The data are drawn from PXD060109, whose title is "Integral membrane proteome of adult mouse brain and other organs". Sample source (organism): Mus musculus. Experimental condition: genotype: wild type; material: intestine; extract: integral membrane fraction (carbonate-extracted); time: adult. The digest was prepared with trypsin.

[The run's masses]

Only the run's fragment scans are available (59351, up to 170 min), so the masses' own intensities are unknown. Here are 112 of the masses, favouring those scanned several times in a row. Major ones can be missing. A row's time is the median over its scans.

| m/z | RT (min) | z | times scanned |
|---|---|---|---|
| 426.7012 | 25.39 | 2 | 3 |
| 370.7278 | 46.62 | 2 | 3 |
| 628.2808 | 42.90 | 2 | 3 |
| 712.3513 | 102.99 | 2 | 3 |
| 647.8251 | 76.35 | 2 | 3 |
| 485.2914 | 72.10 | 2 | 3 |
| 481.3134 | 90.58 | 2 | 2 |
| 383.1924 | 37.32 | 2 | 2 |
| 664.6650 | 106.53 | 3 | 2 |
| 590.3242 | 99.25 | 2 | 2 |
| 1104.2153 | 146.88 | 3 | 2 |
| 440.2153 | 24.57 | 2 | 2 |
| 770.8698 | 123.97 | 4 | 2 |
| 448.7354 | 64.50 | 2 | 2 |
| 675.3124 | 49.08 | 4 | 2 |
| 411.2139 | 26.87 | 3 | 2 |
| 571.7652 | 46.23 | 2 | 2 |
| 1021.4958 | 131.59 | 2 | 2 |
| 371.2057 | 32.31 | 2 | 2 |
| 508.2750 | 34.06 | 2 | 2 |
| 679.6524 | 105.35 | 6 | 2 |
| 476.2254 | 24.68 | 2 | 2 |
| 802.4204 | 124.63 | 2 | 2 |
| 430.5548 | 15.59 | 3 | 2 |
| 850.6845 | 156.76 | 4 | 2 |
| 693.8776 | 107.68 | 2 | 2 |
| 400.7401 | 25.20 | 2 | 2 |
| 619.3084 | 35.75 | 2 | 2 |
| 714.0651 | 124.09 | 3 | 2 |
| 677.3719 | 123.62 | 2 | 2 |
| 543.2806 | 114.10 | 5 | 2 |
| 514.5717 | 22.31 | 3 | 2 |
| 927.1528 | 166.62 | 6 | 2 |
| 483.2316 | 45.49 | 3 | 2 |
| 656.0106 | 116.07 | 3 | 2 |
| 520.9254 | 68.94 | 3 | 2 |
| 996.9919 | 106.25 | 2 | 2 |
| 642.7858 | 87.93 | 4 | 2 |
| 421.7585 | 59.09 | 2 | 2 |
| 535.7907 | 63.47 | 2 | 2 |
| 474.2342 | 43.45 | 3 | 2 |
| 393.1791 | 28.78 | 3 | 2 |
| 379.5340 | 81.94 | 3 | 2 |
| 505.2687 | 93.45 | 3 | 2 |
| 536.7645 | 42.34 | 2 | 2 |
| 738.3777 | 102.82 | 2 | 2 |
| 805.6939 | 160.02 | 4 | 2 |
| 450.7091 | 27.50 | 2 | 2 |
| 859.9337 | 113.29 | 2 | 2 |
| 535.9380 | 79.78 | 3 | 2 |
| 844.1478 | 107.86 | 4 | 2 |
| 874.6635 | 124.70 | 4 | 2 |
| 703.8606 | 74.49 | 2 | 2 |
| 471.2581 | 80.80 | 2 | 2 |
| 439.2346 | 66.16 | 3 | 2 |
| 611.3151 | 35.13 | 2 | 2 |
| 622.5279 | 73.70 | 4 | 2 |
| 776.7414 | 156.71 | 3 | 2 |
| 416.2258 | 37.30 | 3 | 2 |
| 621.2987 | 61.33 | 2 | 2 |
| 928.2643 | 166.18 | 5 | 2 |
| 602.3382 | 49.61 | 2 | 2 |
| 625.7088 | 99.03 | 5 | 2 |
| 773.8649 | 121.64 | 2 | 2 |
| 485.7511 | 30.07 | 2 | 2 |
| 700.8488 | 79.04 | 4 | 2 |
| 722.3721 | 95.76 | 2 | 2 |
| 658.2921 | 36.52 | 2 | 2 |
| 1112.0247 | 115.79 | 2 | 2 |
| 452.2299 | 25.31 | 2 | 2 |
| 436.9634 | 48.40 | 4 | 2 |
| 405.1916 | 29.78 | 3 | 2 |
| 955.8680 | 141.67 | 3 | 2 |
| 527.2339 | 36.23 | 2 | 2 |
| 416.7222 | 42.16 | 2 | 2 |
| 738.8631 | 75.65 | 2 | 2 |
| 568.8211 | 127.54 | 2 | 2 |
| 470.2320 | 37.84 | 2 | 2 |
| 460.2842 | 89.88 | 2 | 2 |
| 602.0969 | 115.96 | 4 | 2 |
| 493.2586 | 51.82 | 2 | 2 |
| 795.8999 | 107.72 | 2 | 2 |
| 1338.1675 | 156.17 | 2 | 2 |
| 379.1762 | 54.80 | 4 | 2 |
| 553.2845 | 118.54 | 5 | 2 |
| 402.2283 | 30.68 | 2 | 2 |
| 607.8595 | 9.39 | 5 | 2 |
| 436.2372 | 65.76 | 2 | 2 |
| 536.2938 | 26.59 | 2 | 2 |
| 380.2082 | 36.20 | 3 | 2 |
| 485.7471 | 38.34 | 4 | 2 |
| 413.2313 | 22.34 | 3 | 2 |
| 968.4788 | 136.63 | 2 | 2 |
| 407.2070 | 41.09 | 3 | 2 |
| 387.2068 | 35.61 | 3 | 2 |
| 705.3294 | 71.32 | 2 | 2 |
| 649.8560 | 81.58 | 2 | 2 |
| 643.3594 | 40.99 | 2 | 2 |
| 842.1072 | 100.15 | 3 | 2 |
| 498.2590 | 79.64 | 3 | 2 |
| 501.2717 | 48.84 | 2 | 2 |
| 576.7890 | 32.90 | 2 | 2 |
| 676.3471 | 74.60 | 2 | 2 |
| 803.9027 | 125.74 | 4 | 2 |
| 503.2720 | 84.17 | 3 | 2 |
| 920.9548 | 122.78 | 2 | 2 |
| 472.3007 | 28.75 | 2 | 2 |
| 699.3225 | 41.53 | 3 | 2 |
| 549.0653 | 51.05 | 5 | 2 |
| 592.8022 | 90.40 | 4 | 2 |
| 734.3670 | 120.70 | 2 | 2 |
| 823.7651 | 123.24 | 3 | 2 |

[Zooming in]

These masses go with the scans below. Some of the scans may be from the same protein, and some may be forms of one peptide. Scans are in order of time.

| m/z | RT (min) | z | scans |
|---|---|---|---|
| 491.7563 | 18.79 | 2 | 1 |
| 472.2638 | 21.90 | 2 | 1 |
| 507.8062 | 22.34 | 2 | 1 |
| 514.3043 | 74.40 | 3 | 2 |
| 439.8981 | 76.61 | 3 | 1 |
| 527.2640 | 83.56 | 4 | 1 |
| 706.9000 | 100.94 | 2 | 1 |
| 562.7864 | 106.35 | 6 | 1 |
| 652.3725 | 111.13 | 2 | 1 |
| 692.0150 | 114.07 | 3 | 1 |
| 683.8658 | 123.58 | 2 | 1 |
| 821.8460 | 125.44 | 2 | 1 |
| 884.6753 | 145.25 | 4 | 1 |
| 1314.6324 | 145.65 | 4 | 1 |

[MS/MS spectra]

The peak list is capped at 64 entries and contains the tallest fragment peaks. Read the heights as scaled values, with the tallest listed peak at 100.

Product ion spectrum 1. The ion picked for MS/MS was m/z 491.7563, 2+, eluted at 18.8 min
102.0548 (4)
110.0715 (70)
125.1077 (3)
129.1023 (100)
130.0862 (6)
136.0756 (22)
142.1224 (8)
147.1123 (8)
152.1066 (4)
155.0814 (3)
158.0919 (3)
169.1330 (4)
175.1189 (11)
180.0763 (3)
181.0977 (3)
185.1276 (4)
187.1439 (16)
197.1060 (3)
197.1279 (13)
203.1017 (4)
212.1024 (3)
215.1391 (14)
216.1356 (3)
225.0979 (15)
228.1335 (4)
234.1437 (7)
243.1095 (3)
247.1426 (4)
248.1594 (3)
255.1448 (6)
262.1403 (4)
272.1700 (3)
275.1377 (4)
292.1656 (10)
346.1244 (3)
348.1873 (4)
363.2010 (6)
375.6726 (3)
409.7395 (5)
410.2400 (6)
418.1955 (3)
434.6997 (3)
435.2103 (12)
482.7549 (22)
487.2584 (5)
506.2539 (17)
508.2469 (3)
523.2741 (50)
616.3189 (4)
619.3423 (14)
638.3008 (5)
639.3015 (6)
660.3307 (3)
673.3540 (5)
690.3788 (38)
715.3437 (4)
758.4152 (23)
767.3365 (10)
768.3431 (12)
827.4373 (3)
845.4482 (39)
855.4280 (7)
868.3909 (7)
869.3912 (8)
Fragment matches: 110.07 (immonium H), 158.09 (y1-NH3), 175.12 (y1), 197.11 (a2), 225.10 (b2), 255.14 (y2-NH3), 272.17 (y2), 292.17 (y5-NH3 2+), 482.75 (p-H2O 2+), 487.26 (y4), 758.42 (y7), 827.44 (y8-H2O), 845.45 (y8)
Top hit: HSGTISQPR
ID confidence: probable, 85%
From: Bridge-like lipid transfer protein family member 2 (Bltp2, Q5SYL3)
Likely co-fragmented peptide: YKAIASNSK [z=2] - 147.11 (y1), 234.14 (y2), 348.19 (y3), 363.20 (b3), 506.25 (y5), 619.34 (y6), 690.38 (y7)

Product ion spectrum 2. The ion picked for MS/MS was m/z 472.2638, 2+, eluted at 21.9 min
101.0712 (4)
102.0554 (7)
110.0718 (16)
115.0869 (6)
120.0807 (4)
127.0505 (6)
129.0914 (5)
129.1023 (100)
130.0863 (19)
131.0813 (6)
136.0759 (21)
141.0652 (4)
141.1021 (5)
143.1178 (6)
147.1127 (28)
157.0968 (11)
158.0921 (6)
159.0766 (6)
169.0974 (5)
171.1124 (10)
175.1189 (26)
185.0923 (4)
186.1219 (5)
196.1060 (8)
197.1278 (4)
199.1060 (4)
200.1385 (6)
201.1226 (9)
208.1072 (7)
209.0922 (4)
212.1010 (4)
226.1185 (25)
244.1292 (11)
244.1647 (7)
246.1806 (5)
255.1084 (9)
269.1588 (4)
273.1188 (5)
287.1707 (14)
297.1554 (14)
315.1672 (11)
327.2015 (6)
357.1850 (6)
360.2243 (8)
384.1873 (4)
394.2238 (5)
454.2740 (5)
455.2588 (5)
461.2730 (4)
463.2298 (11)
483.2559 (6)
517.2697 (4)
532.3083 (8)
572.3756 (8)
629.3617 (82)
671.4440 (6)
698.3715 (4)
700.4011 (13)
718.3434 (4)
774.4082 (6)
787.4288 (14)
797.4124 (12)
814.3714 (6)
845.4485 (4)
Fragment matches: 129.10 (a1), 130.09 (y1-NH3), 131.08 (SA-CO internal), 141.07 (SA-H2O internal), 141.10 (AP-CO internal), 147.11 (y1), 157.10 (b1), 159.08 (SA internal), 169.10 (AP internal), 226.12 (b2-H2O), 244.13 (b2), 246.18 (y2), 287.17 (a3), 297.16 (b3-H2O), 315.17 (b3), 360.22 (y4), 384.19 (PATGG internal), 394.22 (y9 2+), 455.26 (a5), 461.27 (y5), 483.26 (b5), 532.31 (y6), 629.36 (y7), 700.40 (y8), 787.43 (y9), 797.41 (b9)
Top hit: [Formyl]-KSAPATGGVK
ID confidence: probable, 85%
From: Histone H3.2 (H3c2, P84228) (or a close relative)

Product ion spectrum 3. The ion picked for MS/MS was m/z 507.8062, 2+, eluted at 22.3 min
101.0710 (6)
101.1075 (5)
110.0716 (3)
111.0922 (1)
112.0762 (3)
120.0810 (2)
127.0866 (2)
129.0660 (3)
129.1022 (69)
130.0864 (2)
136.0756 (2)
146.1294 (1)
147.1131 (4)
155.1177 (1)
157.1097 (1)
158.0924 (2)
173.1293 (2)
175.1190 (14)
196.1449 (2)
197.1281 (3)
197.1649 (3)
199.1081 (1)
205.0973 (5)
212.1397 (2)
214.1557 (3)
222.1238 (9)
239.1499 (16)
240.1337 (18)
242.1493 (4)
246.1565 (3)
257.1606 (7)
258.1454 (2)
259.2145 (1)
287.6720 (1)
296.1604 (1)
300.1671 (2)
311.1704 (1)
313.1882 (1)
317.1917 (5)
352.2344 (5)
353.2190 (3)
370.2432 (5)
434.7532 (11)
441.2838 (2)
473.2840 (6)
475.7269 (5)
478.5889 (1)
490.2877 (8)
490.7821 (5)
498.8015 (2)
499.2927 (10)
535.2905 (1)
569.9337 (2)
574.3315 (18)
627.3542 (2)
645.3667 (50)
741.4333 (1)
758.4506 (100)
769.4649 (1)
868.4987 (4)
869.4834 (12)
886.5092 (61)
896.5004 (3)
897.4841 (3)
Fragment matches: 101.07 (immonium Q), 101.11 (a1), 157.11 (y1-H2O), 158.09 (y1-NH3), 175.12 (y1), 212.14 (b4-H2O 2+), 214.16 (QL-CO internal), 239.15 (b2-H2O), 240.13 (b2-NH3), 242.15 (QL internal), 246.16 (y2), 257.16 (b2), 258.15 (TK[Formyl] internal), 287.67 (y5 2+), 300.17 (y3-NH3), 313.19 (QLA internal), 317.19 (y3), 352.23 (b3-H2O), 353.22 (b3-NH3), 370.24 (b3), 434.75 (y8-H2O 2+), 441.28 (b4), 473.28 (y4), 498.80 (p-H2O 2+), 499.29 (p-NH3 2+), 574.33 (y5), 627.35 (y6-H2O), 645.37 (y6), 741.43 (y7-NH3), 758.45 (y7), 769.46 (b7), 868.50 (y8-H2O), 869.48 (y8-NH3), 886.51 (y8)
Top hit: KQLATK[Formyl]AAR
ID confidence: probable, 85%
From: Histone H3.2 (H3c2, P84228) (or a close relative)

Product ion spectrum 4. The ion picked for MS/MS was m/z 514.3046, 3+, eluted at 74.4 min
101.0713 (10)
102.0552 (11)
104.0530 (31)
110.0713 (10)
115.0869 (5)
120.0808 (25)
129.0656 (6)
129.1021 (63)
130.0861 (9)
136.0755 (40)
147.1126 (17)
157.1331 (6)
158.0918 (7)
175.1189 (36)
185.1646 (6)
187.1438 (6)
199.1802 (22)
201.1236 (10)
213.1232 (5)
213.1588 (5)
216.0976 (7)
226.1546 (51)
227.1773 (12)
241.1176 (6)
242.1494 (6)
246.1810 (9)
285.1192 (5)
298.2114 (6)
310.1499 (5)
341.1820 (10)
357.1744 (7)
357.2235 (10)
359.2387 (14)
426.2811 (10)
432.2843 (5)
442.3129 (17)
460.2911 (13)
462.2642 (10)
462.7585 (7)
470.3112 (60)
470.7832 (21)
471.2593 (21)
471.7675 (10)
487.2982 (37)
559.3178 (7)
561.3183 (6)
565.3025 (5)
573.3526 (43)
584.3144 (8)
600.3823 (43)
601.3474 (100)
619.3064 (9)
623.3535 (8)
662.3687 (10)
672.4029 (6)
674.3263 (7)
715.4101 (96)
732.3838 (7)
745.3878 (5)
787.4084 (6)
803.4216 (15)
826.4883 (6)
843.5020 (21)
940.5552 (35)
Fragment matches: 101.07 (immonium Q), 104.05 (immonium M), 120.08 (b2-NH3 2+), 158.09 (y1-NH3), 175.12 (y1), 201.12 (VT internal), 226.15 (PK internal), 242.15 (IQ internal), 341.18 (PKD internal), 357.17 (DIQ internal), 357.22 (b3), 359.24 (y3), 442.31 (a4), 462.26 (b8-H2O 2+), 470.31 (b4), 470.78 (y8 2+), 471.26 (b8 2+), 487.30 (y4), 573.35 (a5), 584.31 (b5-NH3), 600.38 (y5), 601.35 (b5), 715.41 (y6), 826.49 (b7), 843.50 (y7), 940.56 (y8)
Top hit: RVTIMPKDIQLAR
ID confidence: confident, 99%
From: Histone H3.2 (H3c2, P84228) (or a close relative)

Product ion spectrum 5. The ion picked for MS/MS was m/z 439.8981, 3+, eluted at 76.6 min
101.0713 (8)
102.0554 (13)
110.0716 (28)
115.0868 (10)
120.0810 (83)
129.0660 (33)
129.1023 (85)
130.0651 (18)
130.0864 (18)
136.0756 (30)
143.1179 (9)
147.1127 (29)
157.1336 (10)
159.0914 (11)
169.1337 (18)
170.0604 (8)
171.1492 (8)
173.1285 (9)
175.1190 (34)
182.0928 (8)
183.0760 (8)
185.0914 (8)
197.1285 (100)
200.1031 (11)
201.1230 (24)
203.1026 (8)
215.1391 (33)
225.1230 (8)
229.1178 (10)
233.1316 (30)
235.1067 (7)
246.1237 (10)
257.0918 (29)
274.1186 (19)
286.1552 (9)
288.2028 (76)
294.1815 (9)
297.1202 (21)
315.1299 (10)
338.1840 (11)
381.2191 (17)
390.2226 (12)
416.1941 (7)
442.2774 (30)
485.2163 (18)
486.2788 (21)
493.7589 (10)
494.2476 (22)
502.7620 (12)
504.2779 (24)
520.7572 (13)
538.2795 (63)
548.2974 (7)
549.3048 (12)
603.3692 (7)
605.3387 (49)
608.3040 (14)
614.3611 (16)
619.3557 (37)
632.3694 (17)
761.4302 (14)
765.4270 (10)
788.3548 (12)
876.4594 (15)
Fragment matches: 101.07 (immonium Q), 102.06 (a1), 120.08 (immonium F), 175.12 (y1), 215.14 (a2), 225.12 (b2-H2O), 288.20 (y2), 297.12 (AQD[Dehydrated] internal), 381.22 (y6-H2O 2+), 390.22 (y6 2+), 493.76 (y8-H2O 2+), 494.25 (y8-NH3 2+), 502.76 (y8 2+), 504.28 (y4), 538.28 (y9 2+), 614.36 (y5-H2O), 632.37 (y5), 761.43 (y6-H2O), 876.46 (y7)
Top hit: EIAQD[Dehydrated]FKTDLR
ID confidence: possible, 55%
Next best: EIAQDFKTD[Dehydrated]LR [unlikely, 10%]
From: Histone H3.2 (H3c2, P84228) (or a close relative), if the peptide is right

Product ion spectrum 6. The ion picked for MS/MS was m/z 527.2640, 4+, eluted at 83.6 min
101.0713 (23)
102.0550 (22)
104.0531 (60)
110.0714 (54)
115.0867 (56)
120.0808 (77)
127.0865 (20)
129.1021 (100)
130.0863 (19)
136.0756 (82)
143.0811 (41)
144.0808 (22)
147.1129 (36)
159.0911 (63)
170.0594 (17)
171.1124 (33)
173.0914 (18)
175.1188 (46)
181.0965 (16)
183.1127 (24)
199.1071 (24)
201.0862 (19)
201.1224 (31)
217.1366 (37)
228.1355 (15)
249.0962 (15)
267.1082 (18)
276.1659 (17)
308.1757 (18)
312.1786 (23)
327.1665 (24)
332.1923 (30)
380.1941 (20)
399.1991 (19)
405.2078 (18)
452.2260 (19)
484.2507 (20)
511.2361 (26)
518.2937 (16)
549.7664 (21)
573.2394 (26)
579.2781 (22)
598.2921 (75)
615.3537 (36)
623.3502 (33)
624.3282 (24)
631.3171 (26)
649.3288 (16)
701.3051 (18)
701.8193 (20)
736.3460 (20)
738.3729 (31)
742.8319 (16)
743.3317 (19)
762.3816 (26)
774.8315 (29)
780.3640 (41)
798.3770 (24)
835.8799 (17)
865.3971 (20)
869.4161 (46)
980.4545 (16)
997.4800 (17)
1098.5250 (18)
Fragment matches: 101.07 (immonium Q), 102.06 (immonium E), 104.05 (immonium M), 110.07 (immonium H), 129.10 (y1-H2O), 130.09 (y1-NH3), 136.08 (immonium Y), 147.11 (y1), 217.14 (a2), 312.18 (y5 2+), 327.17 (PTQ internal), 332.19 (y3), 380.19 (LEH internal), 399.20 (y10 3+), 511.24 (b4), 549.77 (y9 2+), 598.29 (y10 2+), 623.35 (y5), 738.37 (y6), 780.36 (b7-H2O), 798.38 (b7), 869.42 (y7), 980.45 (b17 2+), 997.48 (y8), 1098.53 (y9)
Top hit: MLEHLSSLPTQMDYKGQK
ID confidence: confident, 99%
From: Signal peptidase complex subunit 1 (Spcs1, Q9D958)

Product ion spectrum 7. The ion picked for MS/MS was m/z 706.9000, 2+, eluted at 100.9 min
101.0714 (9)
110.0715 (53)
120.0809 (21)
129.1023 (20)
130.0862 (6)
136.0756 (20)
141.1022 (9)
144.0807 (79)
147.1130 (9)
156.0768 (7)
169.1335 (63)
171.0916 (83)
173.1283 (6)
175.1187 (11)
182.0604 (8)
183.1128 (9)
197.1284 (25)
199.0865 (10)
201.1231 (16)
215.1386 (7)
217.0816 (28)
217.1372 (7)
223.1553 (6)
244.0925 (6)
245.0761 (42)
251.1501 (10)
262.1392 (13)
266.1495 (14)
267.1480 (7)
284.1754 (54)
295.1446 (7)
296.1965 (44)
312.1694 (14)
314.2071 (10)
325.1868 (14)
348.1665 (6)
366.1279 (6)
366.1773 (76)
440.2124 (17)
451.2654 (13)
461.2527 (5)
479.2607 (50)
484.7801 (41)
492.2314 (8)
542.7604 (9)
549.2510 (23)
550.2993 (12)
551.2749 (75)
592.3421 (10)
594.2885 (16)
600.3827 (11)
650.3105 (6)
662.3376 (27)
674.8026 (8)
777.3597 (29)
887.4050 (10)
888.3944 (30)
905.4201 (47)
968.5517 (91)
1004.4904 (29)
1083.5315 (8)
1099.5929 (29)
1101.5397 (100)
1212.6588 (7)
Fragment matches: 101.07 (immonium Q), 173.13 (a2), 175.12 (y1), 183.11 (b2-H2O), 201.12 (b2), 296.20 (b3-H2O), 314.21 (b3), 484.78 (y8 2+), 550.30 (y9 2+), 600.38 (y5), 968.55 (y8), 1099.59 (y9)
Top hit: VTIMPK[Formyl]DIQLAR
ID confidence: possible, 40%
From: Histone H3.2 (H3c2, P84228) (or a close relative), if the peptide is right

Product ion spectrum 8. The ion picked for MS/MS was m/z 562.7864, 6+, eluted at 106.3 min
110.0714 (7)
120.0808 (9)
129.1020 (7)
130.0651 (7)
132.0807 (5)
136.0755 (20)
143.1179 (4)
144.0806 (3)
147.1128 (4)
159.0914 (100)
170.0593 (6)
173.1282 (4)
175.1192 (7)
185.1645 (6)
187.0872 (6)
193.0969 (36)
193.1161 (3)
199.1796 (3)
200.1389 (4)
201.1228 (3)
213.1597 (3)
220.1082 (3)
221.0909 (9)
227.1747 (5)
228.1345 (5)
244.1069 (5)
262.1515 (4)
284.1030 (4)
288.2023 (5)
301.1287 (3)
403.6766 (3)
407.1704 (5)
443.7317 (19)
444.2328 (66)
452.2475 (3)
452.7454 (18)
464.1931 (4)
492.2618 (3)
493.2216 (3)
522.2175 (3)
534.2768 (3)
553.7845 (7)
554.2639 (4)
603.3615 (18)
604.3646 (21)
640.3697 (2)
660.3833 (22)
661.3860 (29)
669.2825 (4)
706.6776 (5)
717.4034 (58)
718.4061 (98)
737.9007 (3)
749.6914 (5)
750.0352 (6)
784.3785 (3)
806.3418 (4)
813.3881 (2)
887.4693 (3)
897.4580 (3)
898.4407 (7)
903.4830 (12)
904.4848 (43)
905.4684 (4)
Fragment matches: 110.07 (immonium H), 136.08 (immonium Y), 175.12 (y1), 185.16 (a2), 213.16 (b2), 262.15 (y2), 403.68 (y6 2+), 452.25 (b4-H2O), 554.26 (y4), 640.37 (b6), 669.28 (y5), 706.68 (y18 3+), 749.69 (y19 3+), 806.34 (y6), 813.39 (y13 2+)
Top hit: VLQELGLGDTVEGLNAHHIHGYIVHDYESR
ID confidence: probable, 90%
From: Squalene monooxygenase (Sqle, P52019)
Likely co-fragmented peptide: GYWGGPAFLR [z=2] - 221.09 (b2), 288.20 (y2), 407.17 (b3), 464.19 (b4), 603.36 (y5), 660.38 (y6), 717.40 (y7), 903.48 (y8)

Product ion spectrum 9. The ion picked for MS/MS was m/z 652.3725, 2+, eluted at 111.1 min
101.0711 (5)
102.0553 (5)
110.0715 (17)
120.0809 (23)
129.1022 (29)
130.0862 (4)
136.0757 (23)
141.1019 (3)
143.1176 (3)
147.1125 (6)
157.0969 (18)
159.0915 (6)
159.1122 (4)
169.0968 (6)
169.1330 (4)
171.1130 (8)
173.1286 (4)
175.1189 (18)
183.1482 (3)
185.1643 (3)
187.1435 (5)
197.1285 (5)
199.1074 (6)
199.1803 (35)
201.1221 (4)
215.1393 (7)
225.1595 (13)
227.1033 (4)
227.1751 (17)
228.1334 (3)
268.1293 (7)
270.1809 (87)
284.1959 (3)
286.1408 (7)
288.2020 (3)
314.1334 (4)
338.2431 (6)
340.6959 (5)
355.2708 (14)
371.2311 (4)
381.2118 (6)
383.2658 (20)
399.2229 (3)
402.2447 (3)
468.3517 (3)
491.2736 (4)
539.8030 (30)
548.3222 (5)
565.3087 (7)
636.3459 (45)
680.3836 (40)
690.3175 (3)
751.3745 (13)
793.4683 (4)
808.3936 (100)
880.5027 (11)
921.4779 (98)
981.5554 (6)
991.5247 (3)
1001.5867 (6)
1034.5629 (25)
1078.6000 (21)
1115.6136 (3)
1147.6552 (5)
Fragment matches: 129.10 (a2), 136.08 (immonium Y), 143.12 (LG-CO internal), 157.10 (b2), 171.11 (LG internal), 175.12 (y1), 199.18 (LI-CO internal), 227.18 (LI internal), 228.13 (NL internal), 270.18 (b3), 284.20 (ILG internal), 286.14 (LGD internal), 288.20 (y2), 355.27 (a4), 383.27 (b4), 399.22 (ILGD internal), 402.24 (y3), 565.31 (y4), 636.35 (y5), 751.37 (y6), 808.39 (y7), 921.48 (y8), 1034.56 (y9), 1147.66 (y10)
Top hit: GVLILGDAYNLR
ID confidence: confident, 99%
From: Squalene monooxygenase (Sqle, P52019)

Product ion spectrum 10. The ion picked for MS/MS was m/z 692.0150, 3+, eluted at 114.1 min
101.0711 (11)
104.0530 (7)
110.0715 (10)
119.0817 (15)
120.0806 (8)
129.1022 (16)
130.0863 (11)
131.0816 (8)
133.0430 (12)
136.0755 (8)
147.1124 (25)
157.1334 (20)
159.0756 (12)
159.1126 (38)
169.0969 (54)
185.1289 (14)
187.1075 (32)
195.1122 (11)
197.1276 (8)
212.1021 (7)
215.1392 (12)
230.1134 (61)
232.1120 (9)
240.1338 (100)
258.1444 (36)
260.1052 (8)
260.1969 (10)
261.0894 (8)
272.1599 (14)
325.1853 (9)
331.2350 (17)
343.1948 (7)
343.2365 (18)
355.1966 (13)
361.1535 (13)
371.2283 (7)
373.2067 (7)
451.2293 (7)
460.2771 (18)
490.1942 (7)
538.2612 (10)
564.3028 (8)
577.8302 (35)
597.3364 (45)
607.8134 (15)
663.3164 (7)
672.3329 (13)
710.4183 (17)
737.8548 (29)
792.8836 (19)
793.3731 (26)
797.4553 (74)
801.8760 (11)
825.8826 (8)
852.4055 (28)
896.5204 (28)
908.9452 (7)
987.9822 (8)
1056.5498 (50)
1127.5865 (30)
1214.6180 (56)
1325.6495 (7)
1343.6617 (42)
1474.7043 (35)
Fragment matches: 101.07 (immonium Q), 104.05 (immonium M), 110.07 (immonium H), 129.10 (y1-H2O), 130.09 (y1-NH3), 131.08 (SA-CO internal), 133.04 (immonium C(cam)), 147.11 (y1), 157.13 (AL-CO internal), 159.08 (SA internal), 159.11 (a2), 169.10 (b2-H2O), 185.13 (AL internal), 187.11 (b2), 197.13 (LT-H2O internal), 212.10 (TQ-H2O internal), 215.14 (LT internal), 230.11 (TQ internal), 232.11 (QM-CO internal), 240.13 (b3-H2O), 258.14 (b3), 260.11 (QM internal), 260.20 (y2), 261.09 (ME internal), 272.16 (SAL internal), 325.19 (LTQ-H2O internal), 331.24 (y3), 343.19 (LTQ internal), 343.24 (a4), 361.15 (TQM internal), 371.23 (b4), 373.21 (SALT internal), 451.23 (IHEA internal), 460.28 (y4), 490.19 (TQME internal), 564.30 (y10 2+), 597.34 (y5), 607.81 (y11 2+), 672.33 (y12 2+), 710.42 (y6), 737.85 (y13 2+), 792.88 (y14-H2O 2+), 793.37 (y14-NH3 2+), 797.46 (y7), 801.88 (y14 2+), 852.41 (y15 2+), 896.52 (y8), 908.95 (y16 2+), 987.98 (y18 2+), 1056.55 (y9), 1127.59 (y10), 1214.62 (y11), 1325.65 (y12-H2O), 1343.66 (y12), 1474.70 (y13)
Top hit: VSALTQMESAC[Carbamidomethyl]VSIHEALK
ID confidence: confident, 99%
From: Transmembrane emp24 domain-containing protein 7 (Tmed7, D3YZZ5)

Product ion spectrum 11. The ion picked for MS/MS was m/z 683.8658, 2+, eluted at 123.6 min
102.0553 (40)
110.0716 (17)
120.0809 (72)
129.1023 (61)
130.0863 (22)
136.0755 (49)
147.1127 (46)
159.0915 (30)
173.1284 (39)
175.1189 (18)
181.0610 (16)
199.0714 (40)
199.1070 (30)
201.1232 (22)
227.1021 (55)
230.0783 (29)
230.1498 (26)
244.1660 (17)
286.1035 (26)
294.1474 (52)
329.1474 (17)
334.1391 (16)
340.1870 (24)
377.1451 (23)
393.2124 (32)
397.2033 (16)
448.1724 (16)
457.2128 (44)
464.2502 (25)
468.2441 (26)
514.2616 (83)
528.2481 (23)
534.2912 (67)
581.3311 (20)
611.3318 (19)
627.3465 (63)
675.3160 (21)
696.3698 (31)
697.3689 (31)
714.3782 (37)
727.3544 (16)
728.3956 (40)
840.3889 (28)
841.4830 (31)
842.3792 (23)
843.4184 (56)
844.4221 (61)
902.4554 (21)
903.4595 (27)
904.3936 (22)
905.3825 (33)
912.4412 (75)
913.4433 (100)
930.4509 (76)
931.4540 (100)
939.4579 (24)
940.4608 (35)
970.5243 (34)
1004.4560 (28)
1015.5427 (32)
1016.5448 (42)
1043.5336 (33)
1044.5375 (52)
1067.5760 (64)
Fragment matches: 102.06 (immonium E), 120.08 (immonium F), 129.10 (y1-H2O), 130.09 (y1-NH3), 136.08 (immonium Y), 147.11 (y1), 340.19 (LPE internal), 397.20 (b4), 468.24 (y4), 534.29 (y9 2+), 581.33 (y5), 728.40 (y6), 841.48 (y7), 970.52 (b9), 1067.58 (y9)
Top hit: ADLPEIFIASYK
ID confidence: confident, 99%
From: Tubulointerstitial nephritis antigen-like (Tinag, Q9WUR0)
Likely co-fragmented peptide: RLEDLSESIVNDFAYM[Oxidation]K [z=3] - 294.15 (y2), 457.21 (y3), 514.26 (b4), 528.25 (y4), 627.35 (b5), 675.32 (y5), 714.38 (b6), 843.42 (b7), 930.45 (b8), 1043.53 (b9)

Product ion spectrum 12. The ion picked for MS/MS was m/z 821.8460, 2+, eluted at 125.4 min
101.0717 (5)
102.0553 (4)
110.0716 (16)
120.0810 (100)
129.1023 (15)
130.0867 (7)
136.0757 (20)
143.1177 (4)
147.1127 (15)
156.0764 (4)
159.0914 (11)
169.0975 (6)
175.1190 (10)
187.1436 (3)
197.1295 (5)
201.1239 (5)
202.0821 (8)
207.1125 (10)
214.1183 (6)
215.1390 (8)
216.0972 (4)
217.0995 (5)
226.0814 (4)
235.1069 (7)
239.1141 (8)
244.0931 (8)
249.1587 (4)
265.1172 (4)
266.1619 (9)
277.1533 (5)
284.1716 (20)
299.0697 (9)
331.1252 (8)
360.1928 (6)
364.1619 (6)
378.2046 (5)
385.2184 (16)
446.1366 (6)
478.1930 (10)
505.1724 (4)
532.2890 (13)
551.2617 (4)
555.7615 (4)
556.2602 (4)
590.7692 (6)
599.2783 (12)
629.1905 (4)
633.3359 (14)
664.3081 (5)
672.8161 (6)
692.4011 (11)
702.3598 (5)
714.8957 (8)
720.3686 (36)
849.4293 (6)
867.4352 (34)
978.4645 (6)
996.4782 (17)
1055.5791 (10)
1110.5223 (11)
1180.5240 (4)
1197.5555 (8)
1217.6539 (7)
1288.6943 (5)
Fragment matches: 102.06 (immonium E), 110.07 (immonium H), 120.08 (immonium F), 129.10 (y1-H2O), 130.09 (y1-NH3), 147.11 (y1), 202.08 (SN internal), 207.11 (FS-CO internal), 216.10 (NE-CO internal), 226.08 (NE-H2O internal), 235.11 (FS internal), 239.11 (TH internal), 244.09 (NE internal), 266.16 (y2-H2O), 284.17 (y2), 299.07 (b2), 331.13 (SNE internal), 385.22 (y3), 446.14 (b3), 478.19 (FSNE internal), 532.29 (y4), 555.76 (y9 2+), 556.26 (y9 2+ 13C), 590.77 (y10-NH3 2+), 599.28 (y10 2+), 633.34 (y5), 664.31 (y11-NH3 2+), 672.82 (y11 2+), 702.36 (y6-H2O), 720.37 (y6), 849.43 (y7-H2O), 867.44 (y7), 978.46 (y8-H2O), 996.48 (y8), 1110.52 (y9), 1180.52 (y10-NH3), 1197.56 (y10)
Top hit: FC[Trioxidation]FSNEFSTFTHK
ID confidence: probable, 90%
From: Transmembrane emp24 domain-containing protein 7 (Tmed7, D3YZZ5)

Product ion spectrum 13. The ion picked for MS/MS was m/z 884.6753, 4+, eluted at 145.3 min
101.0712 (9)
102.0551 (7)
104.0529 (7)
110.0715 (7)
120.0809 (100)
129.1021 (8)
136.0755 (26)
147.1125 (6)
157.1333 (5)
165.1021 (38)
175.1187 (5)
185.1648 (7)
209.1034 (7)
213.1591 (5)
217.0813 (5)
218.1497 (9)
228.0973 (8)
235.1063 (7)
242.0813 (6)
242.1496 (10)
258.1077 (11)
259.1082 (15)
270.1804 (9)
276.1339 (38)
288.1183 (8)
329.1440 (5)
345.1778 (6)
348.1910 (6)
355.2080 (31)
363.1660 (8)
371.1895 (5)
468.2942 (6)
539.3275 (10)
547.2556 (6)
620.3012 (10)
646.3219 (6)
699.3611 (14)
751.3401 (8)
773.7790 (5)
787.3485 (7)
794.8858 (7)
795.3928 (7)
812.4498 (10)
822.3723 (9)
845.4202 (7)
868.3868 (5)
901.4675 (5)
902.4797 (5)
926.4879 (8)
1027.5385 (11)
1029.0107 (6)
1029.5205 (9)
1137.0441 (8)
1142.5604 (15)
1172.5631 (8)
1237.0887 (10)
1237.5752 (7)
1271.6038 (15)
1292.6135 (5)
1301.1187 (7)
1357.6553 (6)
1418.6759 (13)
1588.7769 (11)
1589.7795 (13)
Fragment matches: 101.07 (immonium Q), 102.06 (immonium E), 104.05 (immonium M), 110.07 (immonium H), 120.08 (immonium F), 129.10 (y1-H2O), 136.08 (immonium Y), 147.11 (y1), 185.16 (LV-CO internal), 209.10 (HA internal), 213.16 (LV internal), 217.08 (DT internal), 218.15 (y2), 235.11 (AY internal), 242.15 (LQ internal), 258.11 (QE internal), 259.11 (b2-NH3), 270.18 (LVG internal), 276.13 (b2), 288.12 (EAS internal), 329.14 (QEA internal), 345.18 (SSAV internal), 348.19 (AYL internal), 355.21 (y3), 363.17 (b3), 371.19 (LQE internal), 468.29 (y4), 539.33 (y5), 620.30 (b6), 699.36 (y6), 751.34 (b7), 794.89 (y14 2+), 795.39 (y14 2+ 13C), 812.45 (y7), 822.37 (b8), 926.49 (y8), 1027.54 (y9), 1137.04 (y20 2+), 1142.56 (y10), 1172.56 (y21 2+), 1237.09 (y22 2+), 1271.60 (y11), 1292.61 (y23-NH3 2+), 1301.12 (y23 2+), 1357.66 (y24 2+), 1418.68 (y12), 1588.78 (y14), 1589.78 (y14 13C)
Top hit: FQSSAVMALQEASEAYLVGLFEDTNLC[Carbamidomethyl]AIHAK + a sodium ion in place of a proton (+21.982 Da) (site open)
ID confidence: probable, 90%
From: Histone H3.2 (H3c2, P84228)

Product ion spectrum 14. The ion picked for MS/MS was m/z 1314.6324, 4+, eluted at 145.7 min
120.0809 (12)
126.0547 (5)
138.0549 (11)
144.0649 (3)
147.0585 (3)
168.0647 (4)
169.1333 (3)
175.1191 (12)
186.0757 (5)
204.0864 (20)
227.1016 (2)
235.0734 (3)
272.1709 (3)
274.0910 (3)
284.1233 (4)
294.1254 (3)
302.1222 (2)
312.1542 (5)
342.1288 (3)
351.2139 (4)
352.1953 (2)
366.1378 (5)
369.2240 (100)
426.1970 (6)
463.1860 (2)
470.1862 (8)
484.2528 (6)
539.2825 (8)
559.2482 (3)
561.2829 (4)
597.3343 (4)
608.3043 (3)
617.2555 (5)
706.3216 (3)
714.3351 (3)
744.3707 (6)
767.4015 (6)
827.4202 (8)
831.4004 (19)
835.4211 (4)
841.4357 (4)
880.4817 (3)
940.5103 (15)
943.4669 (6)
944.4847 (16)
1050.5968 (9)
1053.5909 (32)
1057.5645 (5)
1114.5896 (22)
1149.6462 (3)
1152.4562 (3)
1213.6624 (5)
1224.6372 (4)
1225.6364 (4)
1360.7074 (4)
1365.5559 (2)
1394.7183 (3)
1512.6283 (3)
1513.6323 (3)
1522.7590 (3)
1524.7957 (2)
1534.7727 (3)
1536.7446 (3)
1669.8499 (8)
Fragment matches: none
Top hit: unassigned

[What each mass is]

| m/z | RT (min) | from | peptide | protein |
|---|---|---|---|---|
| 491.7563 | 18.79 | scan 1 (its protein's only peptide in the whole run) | HSGTISQPR | Bltp2 (rests on one peptide) |
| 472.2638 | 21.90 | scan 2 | [Formyl]-KSAPATGGVK | H3c2 (or a close relative) |
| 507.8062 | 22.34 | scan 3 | KQLATK[Formyl]AAR | H3c2 (or a close relative) |
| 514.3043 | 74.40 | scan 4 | RVTIMPKDIQLAR | H3c2 (or a close relative) |
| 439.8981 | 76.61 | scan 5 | EIAQD[Dehydrated]FKTDLR (uncertain) | H3c2 (or a close relative), if the peptide is right |
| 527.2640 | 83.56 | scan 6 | MLEHLSSLPTQMDYKGQK | Spcs1 |
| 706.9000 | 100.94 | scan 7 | VTIMPK[Formyl]DIQLAR (only a guess) | H3c2 (or a close relative), if the peptide is right |
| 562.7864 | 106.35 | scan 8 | VLQELGLGDTVEGLNAHHIHGYIVHDYESR | Sqle |
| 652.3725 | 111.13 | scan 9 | GVLILGDAYNLR | Sqle |
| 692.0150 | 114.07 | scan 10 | VSALTQMESAC[Carbamidomethyl]VSIHEALK | Tmed7 |
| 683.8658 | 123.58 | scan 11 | ADLPEIFIASYK | Tinag |
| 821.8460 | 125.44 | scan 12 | FC[Trioxidation]FSNEFSTFTHK | Tmed7 |
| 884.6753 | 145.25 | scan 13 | FQSSAVMALQEASEAYLVGLFEDTNLC[Carbamidomethyl]AIHAK with a sodium ion in place of a proton (+21.982 Da); the site is not settled | H3c2 |
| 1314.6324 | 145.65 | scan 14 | not assigned | - |

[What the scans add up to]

- Scans 2, 3, 4 and 13: 4 peptides of Histone H3.2 (H3c2, P84228). These scans cover residues 19-37 and 85-129 of its 136 residues. 3 of the peptides could also come from a close relative. Scans 5 and 7 may belong here too.
- Scans 8 and 9: 2 peptides of Squalene monooxygenase (Sqle, P52019). These scans cover residues 172-201 and 400-411 of its 572 residues.
- Scans 10 and 12: 2 peptides of Transmembrane emp24 domain-containing protein 7 (Tmed7, D3YZZ5). These scans cover residues 108-120 and 141-159 of its 224 residues.